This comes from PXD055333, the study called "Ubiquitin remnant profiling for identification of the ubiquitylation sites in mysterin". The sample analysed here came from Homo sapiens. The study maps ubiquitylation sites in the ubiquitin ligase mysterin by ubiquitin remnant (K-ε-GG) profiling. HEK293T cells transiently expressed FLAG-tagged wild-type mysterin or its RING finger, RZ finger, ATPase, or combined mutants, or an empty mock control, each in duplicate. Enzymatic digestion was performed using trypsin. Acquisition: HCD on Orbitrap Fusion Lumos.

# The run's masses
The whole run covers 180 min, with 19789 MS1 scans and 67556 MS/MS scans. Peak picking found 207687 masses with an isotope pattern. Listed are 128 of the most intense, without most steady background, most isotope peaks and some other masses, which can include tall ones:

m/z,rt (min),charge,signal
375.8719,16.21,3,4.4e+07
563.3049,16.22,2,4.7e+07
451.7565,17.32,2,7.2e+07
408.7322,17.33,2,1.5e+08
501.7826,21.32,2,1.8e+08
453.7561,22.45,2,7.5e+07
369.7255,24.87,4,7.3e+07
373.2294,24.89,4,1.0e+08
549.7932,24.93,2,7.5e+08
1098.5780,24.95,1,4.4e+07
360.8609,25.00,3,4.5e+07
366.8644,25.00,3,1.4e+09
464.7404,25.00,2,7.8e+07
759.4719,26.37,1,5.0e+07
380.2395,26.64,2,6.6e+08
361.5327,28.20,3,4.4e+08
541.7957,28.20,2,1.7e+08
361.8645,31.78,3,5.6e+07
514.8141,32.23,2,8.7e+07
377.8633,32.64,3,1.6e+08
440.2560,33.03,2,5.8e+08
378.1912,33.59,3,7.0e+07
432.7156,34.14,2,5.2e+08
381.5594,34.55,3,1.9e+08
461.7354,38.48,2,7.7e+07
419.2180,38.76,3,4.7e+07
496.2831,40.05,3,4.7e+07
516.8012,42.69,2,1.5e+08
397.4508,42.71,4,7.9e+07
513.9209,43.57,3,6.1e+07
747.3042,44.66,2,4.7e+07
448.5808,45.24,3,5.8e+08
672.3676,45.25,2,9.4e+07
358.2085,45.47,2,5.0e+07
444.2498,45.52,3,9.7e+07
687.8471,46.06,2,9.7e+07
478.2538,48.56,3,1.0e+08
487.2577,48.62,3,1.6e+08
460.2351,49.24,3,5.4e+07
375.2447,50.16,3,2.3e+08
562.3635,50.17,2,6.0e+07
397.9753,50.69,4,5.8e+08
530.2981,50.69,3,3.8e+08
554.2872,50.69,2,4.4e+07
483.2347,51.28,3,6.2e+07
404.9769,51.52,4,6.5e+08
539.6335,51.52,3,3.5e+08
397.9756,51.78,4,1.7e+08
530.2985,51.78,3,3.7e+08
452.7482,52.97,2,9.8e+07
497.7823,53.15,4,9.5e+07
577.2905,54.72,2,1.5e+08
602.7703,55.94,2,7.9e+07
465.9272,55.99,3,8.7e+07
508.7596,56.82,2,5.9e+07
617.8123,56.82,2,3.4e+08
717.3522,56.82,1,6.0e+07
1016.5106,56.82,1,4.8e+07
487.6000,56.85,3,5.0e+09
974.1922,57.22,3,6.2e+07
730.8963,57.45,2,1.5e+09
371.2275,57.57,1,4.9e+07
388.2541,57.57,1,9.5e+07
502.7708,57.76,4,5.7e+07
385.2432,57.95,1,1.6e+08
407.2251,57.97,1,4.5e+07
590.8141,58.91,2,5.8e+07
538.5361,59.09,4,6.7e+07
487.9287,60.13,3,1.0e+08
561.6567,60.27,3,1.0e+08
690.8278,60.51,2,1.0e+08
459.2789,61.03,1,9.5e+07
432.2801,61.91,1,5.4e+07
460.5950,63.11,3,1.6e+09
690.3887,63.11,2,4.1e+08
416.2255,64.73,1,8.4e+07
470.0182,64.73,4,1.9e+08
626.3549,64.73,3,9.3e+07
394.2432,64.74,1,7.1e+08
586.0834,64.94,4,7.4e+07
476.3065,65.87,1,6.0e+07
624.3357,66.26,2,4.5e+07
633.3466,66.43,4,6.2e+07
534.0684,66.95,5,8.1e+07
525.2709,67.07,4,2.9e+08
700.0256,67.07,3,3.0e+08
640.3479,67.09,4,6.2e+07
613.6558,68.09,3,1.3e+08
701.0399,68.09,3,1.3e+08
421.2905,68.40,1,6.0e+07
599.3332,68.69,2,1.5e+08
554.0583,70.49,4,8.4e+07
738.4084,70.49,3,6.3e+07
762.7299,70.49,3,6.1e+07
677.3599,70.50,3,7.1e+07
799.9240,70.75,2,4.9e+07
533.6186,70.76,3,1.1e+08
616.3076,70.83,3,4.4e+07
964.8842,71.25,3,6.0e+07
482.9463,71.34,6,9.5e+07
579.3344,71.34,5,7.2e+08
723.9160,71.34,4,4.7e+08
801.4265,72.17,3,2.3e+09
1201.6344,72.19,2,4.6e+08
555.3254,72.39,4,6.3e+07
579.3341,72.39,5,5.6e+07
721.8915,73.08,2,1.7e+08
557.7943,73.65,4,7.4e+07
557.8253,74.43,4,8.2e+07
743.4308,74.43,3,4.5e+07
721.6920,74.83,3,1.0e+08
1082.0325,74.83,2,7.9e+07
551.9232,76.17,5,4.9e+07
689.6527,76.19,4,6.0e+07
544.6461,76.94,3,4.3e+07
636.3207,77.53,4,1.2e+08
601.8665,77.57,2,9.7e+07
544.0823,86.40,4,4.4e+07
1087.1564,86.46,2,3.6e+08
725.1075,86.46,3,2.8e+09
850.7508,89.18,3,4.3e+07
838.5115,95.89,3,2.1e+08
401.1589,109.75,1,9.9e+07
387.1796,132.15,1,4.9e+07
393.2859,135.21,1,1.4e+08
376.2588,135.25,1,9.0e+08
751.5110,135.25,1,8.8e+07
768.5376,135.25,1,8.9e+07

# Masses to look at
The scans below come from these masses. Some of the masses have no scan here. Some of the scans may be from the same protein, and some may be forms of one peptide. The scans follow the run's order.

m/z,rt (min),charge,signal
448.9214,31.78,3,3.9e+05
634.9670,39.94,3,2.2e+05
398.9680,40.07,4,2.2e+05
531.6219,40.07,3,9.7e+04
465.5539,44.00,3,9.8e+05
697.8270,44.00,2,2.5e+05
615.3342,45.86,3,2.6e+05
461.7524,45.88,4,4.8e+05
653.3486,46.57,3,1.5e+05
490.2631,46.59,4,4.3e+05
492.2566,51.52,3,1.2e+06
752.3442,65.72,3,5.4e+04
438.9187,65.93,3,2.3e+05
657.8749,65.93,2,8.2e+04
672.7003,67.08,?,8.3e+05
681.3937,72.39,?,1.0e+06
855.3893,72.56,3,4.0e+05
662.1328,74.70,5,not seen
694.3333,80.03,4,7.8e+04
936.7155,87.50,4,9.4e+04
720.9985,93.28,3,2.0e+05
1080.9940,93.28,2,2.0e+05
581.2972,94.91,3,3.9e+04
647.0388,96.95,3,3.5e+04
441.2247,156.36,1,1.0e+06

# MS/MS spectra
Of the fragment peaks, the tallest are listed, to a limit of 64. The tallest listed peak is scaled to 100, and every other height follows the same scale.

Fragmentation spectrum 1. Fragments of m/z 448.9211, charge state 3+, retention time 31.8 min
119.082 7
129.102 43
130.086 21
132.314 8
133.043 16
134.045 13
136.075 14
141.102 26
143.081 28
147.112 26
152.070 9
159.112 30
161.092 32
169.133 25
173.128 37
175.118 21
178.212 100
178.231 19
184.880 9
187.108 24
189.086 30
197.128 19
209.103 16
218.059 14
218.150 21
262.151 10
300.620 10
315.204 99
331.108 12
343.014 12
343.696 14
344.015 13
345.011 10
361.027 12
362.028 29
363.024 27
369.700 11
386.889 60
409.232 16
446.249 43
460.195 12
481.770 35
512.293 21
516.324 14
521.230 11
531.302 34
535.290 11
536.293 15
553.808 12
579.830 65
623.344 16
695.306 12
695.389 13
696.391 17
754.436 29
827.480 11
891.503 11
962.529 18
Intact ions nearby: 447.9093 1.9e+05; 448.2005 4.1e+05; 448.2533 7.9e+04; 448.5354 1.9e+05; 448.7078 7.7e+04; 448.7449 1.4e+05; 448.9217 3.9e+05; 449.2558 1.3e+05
Peptide matches:
1. VSPVAHK[+114.0429]HLSR | 99%
From: TBC1 domain family member 10A (TBC1D10A, Q9BXI6)
Matched peaks: y1 +R = 175.118, y2 +S = 262.151, y4 +HL = 512.293, y5 +K[+114.0429] = 754.436, y6 +H = 891.503, y6(2+) = 446.249, y7 +A = 962.529, y7(2+) = 481.770, y8(2+) +V = 531.302, y9(2+) +P = 579.830, y9(3+) = 386.889, y10(2+) +S = 623.344, b2 +VS = 187.108, a2 = 159.112

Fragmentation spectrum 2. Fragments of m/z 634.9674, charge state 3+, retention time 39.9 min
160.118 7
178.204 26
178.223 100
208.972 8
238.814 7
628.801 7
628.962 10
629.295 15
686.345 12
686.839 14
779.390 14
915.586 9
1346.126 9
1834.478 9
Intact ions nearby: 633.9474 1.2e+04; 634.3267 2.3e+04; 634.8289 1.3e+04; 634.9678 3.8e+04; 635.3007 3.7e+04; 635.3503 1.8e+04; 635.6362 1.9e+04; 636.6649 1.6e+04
Peptide matches:
1. ESESVDK[+114.0429]VMDQKEHK | 25%
2. ESESVDKVMDQK[+114.0429]EHK | 20%
3. ESESVDKVMDQKEHK[+114.0429] | 10%
The site of the modification is ambiguous.
From: Heterogeneous nuclear ribonucleoprotein D0 (HNRNPD, Q14103), if the peptide is right
Matched peaks for the leading candidate: y10(2+) = 686.345, y12(2+) +SV = 779.390, p-H2O(3+) = 628.962, p-NH3(3+) = 629.295

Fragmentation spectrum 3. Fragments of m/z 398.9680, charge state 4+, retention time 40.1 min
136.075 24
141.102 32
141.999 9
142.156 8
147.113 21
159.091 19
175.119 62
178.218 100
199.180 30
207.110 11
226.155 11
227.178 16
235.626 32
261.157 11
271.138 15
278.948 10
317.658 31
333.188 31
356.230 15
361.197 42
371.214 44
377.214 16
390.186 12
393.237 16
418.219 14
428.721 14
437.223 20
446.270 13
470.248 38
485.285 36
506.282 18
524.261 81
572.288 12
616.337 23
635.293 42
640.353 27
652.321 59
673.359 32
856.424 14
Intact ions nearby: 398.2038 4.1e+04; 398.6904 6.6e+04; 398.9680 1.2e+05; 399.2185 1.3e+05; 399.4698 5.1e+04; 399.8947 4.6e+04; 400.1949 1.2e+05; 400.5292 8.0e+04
Peptide matches:
1. LLGPK[+114.0429]NSEGLHSAR | 99%
From: Cytosolic phospholipase A2 (PLA2G4A, P47712)
Matched peaks: y1 +R = 175.119, y3 +SA = 333.188, y4 +H = 470.248, y4(2+) = 235.626, y6 +GL = 640.353, y8 +SE = 856.424, y8(2+) = 428.721, y11(3+) +PK[+114.0429]N = 437.223, b2 +LL = 227.178, a2 = 199.180

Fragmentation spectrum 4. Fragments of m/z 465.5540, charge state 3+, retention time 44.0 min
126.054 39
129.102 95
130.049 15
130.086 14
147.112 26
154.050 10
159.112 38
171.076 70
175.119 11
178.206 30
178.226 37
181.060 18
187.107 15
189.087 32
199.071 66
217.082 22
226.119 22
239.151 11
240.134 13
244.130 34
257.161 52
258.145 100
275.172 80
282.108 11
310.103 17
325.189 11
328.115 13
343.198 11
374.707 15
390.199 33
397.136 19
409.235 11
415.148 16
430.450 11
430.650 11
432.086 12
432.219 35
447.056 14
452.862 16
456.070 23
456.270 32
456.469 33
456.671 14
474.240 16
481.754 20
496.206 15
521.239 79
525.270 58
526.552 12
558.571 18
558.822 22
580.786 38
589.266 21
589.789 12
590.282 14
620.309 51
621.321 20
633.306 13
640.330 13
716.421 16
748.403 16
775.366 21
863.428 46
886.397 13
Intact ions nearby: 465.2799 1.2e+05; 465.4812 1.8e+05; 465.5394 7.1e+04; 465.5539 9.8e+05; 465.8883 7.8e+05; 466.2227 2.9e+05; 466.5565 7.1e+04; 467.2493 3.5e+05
Peptide matches:
1. ESESVDKVMDQK | 99%
From: Heterogeneous nuclear ribonucleoprotein D0 (HNRNPD, Q14103)
Matched peaks: y1 +K = 147.112, y2 +Q = 275.172, y3 +D = 390.199, y4 +M = 521.239, y5 +V = 620.309, y6 +K = 748.403, y6(2+) = 374.707, y7 +D = 863.428, y7(2+) = 432.219, y8(2+) +V = 481.754, y9(2+) +S = 525.270, y10(2+) +E = 589.789, y11(2+) +S = 633.306, b2 +ES = 217.082, y1-H2O = 129.102, y1-NH3 = 130.086, y2-H2O = 257.161, y2-NH3 = 258.145, y10-H2O(2+) = 580.786, b2-H2O = 199.071, b3-H2O = 328.115, b4-H2O = 415.148, a2 = 189.087, int(SV-CO) = 159.112, int(SV) = 187.107, int(DK) = 244.130, int(VDK) = 343.198, int(DKVM) = 474.240

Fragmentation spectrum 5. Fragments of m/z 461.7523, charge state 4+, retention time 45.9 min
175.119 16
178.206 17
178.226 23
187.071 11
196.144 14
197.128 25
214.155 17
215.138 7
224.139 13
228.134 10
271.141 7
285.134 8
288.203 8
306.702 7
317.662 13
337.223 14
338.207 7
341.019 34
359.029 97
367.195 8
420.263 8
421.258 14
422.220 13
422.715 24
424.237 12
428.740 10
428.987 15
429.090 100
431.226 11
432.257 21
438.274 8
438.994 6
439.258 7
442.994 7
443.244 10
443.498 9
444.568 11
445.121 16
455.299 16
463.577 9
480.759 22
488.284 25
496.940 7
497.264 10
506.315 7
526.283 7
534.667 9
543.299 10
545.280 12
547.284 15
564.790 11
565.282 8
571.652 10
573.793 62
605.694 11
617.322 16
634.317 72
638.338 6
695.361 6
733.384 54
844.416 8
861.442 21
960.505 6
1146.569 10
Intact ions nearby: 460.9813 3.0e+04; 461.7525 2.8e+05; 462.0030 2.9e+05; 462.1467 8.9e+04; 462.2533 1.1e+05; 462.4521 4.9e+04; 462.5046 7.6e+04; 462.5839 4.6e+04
Peptide matches:
1. QILTK[+114.0429]GEVQVSDKER | 99%
From: Ribosome maturation protein SBDS (SBDS, Q9Y3A5)
Matched peaks: y1 +R = 175.119, y3 +KE = 432.257, y4 +D = 547.284, y5 +S = 634.317, y5(2+) = 317.662, y6 +V = 733.384, y6(2+) = 367.195, y7 +Q = 861.442, y7(2+) = 431.226, y8 +V = 960.505, y8(2+) = 480.759, y9(2+) +E = 545.280, y10 +G = 1146.569, y10(2+) = 573.793, y11(3+) +K[+114.0429] = 463.577, y12(3+) +T = 497.264, y7-NH3 = 844.416, y7-H2O(2+) = 422.220, y7-NH3(2+) = 422.715, y10-H2O(2+) = 564.790, y10-NH3(2+) = 565.282, b2-H2O = 224.139, b3-H2O = 337.223, b3-NH3 = 338.207, b4-H2O = 438.274, b4-NH3 = 439.258, a2 = 214.155, int(GE) = 187.071, int(LT-H2O) = 197.128, int(LT) = 215.138, int(VQ) = 228.134

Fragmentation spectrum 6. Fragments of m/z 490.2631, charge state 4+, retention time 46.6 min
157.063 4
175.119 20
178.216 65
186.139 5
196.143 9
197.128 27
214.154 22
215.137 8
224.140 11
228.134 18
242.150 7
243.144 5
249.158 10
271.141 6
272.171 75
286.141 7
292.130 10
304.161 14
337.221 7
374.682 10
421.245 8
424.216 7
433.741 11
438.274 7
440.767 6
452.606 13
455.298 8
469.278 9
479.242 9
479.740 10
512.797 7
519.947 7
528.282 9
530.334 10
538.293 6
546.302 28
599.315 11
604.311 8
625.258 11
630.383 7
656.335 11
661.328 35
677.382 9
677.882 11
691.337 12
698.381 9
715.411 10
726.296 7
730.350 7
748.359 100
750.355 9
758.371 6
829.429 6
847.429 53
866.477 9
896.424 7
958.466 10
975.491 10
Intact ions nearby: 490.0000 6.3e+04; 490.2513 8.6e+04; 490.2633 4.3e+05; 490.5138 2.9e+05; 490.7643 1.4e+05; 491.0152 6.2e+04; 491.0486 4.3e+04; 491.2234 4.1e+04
Compared with scan 5, the neutral mass is about 114.04 Da heavier. Recurring here: that scan's y1. Shifted by that mass, divided by the ion's charge: scan 5's y3 to 546.302, y4 to 661.328, y5 to 748.359, y5(2+) to 374.682, y6 to 847.429.
Peptide matches:
1. QILTK[+114.0429]GEVQVSDK[+114.0429]ER | 85%
From: Ribosome maturation protein SBDS (SBDS, Q9Y3A5)
Matched peaks: y1 +R = 175.119, y2 +E = 304.161, y3 +K[+114.0429] = 546.302, y4 +D = 661.328, y5 +S = 748.359, y5(2+) = 374.682, y6 +V = 847.429, y6(2+) = 424.216, y7 +Q = 975.491, b2 +QI = 242.150, y3-H2O = 528.282, y5-H2O = 730.350, y6-H2O = 829.429, y7-NH3 = 958.466, y7-H2O(2+) = 479.242, y7-NH3(2+) = 479.740, b2-H2O = 224.140, b3-H2O = 337.221, b4-H2O = 438.274, b7-H2O = 866.477, b7-H2O(2+) = 433.741, a2 = 214.154, int(VQ) = 228.134, int(GEV) = 286.141

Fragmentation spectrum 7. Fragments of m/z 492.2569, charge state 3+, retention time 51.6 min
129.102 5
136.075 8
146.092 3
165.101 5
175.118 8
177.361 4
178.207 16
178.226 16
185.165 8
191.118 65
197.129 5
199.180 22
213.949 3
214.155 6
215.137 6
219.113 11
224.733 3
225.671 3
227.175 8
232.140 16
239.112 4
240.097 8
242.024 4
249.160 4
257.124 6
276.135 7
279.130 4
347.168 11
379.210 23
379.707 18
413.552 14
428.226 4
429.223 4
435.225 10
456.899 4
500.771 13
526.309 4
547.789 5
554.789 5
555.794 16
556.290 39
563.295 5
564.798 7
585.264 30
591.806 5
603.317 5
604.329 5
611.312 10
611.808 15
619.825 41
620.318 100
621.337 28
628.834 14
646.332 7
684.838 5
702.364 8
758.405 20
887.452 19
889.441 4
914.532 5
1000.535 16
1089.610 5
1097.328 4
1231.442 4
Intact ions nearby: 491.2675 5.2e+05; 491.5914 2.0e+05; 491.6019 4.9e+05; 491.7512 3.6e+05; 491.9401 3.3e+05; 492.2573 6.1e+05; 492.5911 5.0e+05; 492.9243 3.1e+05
Peptide matches:
1. AFQQLEHK[+114.0429]FGR | 99%
From: Testis-specific Y-encoded-like protein 1 (TSPYL1, Q9H0U9)
Matched peaks: y1 +R = 175.118, y2 +G = 232.140, y3 +F = 379.210, y4 +K[+114.0429] = 621.337, y5 +H = 758.405, y5(2+) = 379.707, y6 +E = 887.452, y7 +L = 1000.535, y7(2+) = 500.771, y8(2+) +Q = 564.798, y9(2+) +Q = 628.834, y10(2+) +F = 702.364, b2 +AF = 219.113, b3 +Q = 347.168, y4-NH3 = 604.329, y6-H2O(2+) = 435.225, y8-H2O(2+) = 555.794, y8-NH3(2+) = 556.290, y9-H2O(2+) = 619.825, y9-NH3(2+) = 620.318, a2 = 191.118, int(QQ) = 257.124, int(FQ) = 276.135

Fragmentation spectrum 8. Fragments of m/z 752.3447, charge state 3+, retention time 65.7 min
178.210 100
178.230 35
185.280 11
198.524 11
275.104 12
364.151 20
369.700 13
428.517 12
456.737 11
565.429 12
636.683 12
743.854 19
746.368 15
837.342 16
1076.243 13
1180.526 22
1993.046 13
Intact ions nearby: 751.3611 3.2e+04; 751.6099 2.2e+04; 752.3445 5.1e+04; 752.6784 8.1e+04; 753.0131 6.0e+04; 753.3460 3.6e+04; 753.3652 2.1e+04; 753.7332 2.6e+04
Peptide matches:
1. [+42.0106]-SYAEKPDEITK[+114.0429]DEWMEK | 55%
From: Glucose-induced degradation protein 8 homolog (GID8, Q9NWU2), if the peptide is right
Matched peaks: y6 = 837.342, y8 +TK[+114.0429] = 1180.526, b3 +[+42.0106]-SYA = 364.151, b2-H2O = 275.104

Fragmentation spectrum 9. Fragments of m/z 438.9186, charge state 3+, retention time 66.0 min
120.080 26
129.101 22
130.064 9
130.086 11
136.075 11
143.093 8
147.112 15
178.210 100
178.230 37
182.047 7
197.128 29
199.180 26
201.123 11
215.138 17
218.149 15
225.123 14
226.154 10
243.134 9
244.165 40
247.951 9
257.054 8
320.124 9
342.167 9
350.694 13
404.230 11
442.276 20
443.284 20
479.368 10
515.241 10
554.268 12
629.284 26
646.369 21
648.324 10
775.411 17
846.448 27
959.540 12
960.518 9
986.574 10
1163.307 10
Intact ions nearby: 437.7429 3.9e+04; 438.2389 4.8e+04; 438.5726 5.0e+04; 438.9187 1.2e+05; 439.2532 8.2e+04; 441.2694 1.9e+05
Peptide matches:
1. ELLLAEK[+114.0429]WAK | 99%
From: Cytosolic phospholipase A2 (PLA2G4A, P47712)
Matched peaks: y1 +K = 147.112, y2 +A = 218.149, y3 +W = 404.230, y4 +K[+114.0429] = 646.369, y5 +E = 775.411, y6 +A = 846.448, y7 +L = 959.540, b2 +EL = 243.134, y1-H2O = 129.101, y1-NH3 = 130.086, y2-NH3 = 201.123, b2-H2O = 225.123, a2 = 215.138

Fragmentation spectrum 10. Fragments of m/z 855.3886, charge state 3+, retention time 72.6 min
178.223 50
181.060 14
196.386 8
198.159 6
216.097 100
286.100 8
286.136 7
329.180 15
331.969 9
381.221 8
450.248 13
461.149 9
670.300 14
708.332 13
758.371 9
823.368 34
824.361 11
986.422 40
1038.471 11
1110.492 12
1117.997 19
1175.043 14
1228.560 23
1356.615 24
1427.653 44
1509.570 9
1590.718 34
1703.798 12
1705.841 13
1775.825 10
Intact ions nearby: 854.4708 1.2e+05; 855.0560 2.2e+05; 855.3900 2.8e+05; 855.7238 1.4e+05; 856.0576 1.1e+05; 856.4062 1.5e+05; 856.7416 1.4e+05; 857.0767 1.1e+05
Peptide matches: no reliable match

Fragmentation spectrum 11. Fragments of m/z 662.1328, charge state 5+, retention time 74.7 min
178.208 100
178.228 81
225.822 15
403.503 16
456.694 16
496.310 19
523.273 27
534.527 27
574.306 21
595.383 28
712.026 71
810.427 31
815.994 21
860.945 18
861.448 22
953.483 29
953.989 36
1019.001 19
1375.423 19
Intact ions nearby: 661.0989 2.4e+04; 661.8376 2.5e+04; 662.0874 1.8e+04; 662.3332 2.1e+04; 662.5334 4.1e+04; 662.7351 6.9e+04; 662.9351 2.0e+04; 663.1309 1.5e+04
Peptide matches:
1. TPALIVYGDQDPMGQTSFEHLK[+114.0429]QLPNHR | 90%
From: Putative protein-lysine deacylase ABHD14B (ABHD14B, Q96IU4)
Matched peaks: y4 = 523.273, y12(2+) = 810.427, y13(2+) +T = 860.945, y13(3+) = 574.306, y15(2+) +GQ = 953.483, y16(2+) +M = 1019.001, y17(3+) +P = 712.026, b5 = 496.310, b6 +V = 595.383, y13(2+) iso1 = 861.448, y15(2+) iso1 = 953.989

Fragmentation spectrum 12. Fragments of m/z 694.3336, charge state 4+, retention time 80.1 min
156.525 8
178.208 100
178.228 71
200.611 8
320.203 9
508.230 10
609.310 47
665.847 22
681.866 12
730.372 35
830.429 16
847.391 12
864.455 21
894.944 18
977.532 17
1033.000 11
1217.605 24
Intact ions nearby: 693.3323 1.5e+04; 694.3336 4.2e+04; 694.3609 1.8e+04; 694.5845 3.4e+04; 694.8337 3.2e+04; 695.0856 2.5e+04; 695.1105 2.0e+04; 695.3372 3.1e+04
Peptide matches:
1. EYFGGFGEVESIELPMDNKTNK[+114.0429]R | 35%
2. EYFGGFGEVESIELPMDNK[+114.0429]TNKR | 25%
The site of the modification is ambiguous.
From: Heterogeneous nuclear ribonucleoprotein D0 (HNRNPD, Q14103), if the peptide is right
Matched peaks for the leading candidate: y9 = 1217.605, y9(2+) = 609.310, y10(2+) +L = 665.847, y11(2+) +E = 730.372, y13(2+) +SI = 830.429, y14(2+) +E = 894.944

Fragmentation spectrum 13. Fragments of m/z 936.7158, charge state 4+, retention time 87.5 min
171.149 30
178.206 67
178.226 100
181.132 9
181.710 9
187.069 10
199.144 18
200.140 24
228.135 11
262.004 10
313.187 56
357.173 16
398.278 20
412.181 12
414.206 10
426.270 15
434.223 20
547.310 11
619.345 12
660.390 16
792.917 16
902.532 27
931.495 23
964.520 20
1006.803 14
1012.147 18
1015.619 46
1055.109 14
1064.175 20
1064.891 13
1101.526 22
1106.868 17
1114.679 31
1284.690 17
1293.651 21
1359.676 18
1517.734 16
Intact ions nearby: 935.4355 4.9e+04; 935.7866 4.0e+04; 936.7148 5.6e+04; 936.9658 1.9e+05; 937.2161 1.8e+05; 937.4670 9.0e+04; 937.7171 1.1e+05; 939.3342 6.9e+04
Peptide matches:
1. VVNIEGVDSNMC[+57.0215]C[+57.0215]GTHVSNLSDLQVIK[+114.0429]ILGTEK | 90%
From: Alanyl-tRNA editing protein Aarsd1 (AARSD1, Q9BTE6)
Matched peaks: y4 = 434.223, y5 +L = 547.310, y6 +I = 660.390, y7 +K[+114.0429] = 902.532, y8 +I = 1015.619, y9 +V = 1114.679, y22(2+) = 1293.651, y29(3+) = 1106.868, b2 +VV = 199.144, b3 +N = 313.187, b4 +I = 426.270, b2-H2O = 181.132, a2 = 171.149, a4 = 398.278

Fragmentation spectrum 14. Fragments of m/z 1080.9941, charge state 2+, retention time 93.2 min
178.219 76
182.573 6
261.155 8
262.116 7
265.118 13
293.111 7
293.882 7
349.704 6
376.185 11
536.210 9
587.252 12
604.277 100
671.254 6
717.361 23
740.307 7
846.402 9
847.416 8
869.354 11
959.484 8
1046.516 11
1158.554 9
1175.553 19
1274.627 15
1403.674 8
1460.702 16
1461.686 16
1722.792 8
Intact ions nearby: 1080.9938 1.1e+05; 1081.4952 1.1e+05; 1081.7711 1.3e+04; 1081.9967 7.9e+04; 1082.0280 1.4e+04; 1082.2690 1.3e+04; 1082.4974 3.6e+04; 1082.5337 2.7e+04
Peptide matches:
1. EYFGGFGEVESIELPMDNK | 99%
From: Heterogeneous nuclear ribonucleoprotein D0 (HNRNPD, Q14103)
Matched peaks: y2 +NK = 261.155, y3 +D = 376.185, y5 +PM = 604.277, y6 +L = 717.361, y7 +E = 846.402, y8 +I = 959.484, y9 +S = 1046.516, y10 +E = 1175.553, y11 +V = 1274.627, y12 +E = 1403.674, y13 +G = 1460.702, b2 +EY = 293.111, y5-NH3 = 587.252, y10-NH3 = 1158.554, b5-H2O = 536.210, b7-H2O = 740.307, b8-H2O = 869.354, a2 = 265.118, int(FGG) = 262.116

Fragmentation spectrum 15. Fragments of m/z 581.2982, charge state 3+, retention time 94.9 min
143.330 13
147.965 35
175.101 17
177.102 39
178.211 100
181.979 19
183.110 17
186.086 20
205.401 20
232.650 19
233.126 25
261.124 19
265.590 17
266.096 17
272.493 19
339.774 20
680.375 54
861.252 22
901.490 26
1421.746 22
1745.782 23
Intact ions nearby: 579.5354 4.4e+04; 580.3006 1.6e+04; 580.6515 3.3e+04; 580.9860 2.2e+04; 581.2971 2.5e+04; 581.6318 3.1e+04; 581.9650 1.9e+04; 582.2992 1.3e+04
Peptide matches: unknown

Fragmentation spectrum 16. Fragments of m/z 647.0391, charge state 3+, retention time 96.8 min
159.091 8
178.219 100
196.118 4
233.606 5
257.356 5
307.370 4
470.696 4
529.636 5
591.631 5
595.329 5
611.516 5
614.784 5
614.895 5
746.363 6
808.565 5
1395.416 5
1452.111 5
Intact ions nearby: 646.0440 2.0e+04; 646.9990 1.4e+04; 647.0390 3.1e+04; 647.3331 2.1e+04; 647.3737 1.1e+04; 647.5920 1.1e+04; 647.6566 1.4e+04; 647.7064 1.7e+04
Peptide matches:
1. LLK[+114.0429]LLLWAQNELDQK | 60%
From: Glucose-induced degradation protein 8 homolog (GID8, Q9NWU2), if the peptide is right
Matched peaks: y6 = 746.363, b6 = 808.565, immonium W = 159.091

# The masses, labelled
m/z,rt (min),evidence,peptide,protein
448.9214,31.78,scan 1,VSPVAHK[+114.0429]HLSR,TBC1D10A
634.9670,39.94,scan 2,ESESVDK[+114.0429]VMDQKEHK (only a guess),"HNRNPD, if the peptide is right"
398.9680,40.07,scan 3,LLGPK[+114.0429]NSEGLHSAR,PLA2G4A
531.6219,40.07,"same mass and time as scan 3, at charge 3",LLGPK[+114.0429]NSEGLHSAR,PLA2G4A
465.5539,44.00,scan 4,ESESVDKVMDQK,HNRNPD
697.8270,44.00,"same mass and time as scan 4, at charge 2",ESESVDKVMDQK,HNRNPD
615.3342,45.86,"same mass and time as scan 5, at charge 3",QILTK[+114.0429]GEVQVSDKER,SBDS
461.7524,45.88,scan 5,QILTK[+114.0429]GEVQVSDKER,SBDS
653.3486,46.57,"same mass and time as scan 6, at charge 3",QILTK[+114.0429]GEVQVSDK[+114.0429]ER,SBDS
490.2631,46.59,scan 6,QILTK[+114.0429]GEVQVSDK[+114.0429]ER,SBDS
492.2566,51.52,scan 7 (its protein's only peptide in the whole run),AFQQLEHK[+114.0429]FGR,TSPYL1 (rests on one peptide)
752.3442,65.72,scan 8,[+42.0106]-SYAEKPDEITK[+114.0429]DEWMEK (uncertain),"GID8, if the peptide is right"
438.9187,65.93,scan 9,ELLLAEK[+114.0429]WAK,PLA2G4A
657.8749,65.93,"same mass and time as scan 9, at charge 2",ELLLAEK[+114.0429]WAK,PLA2G4A
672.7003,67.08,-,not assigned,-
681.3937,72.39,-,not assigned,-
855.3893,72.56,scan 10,not assigned,-
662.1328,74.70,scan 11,TPALIVYGDQDPMGQTSFEHLK[+114.0429]QLPNHR,ABHD14B
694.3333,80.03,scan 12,EYFGGFGEVESIELPMDNKTNK[+114.0429]R (only a guess),"HNRNPD, if the peptide is right"
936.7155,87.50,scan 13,VVNIEGVDSNMC[+57.0215]C[+57.0215]GTHVSNLSDLQVIK[+114.0429]ILGTEK,AARSD1
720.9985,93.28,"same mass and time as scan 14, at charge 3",EYFGGFGEVESIELPMDNK,HNRNPD
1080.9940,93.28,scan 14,EYFGGFGEVESIELPMDNK,HNRNPD
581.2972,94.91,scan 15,not assigned,-
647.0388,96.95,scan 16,LLK[+114.0429]LLLWAQNELDQK (uncertain),"GID8, if the peptide is right"
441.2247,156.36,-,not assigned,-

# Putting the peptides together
- Scans 3 and 9: 2 peptides of Cytosolic phospholipase A2 (PLA2G4A, P47712). These scans cover residues 172-185 and 589-598 of its 749 residues.
- Scans 4 and 14: 2 peptides of Heterogeneous nuclear ribonucleoprotein D0 (HNRNPD, Q14103). These scans cover residues 147-158 and 200-218 of its 355 residues. Scans 2 and 12 may belong here too.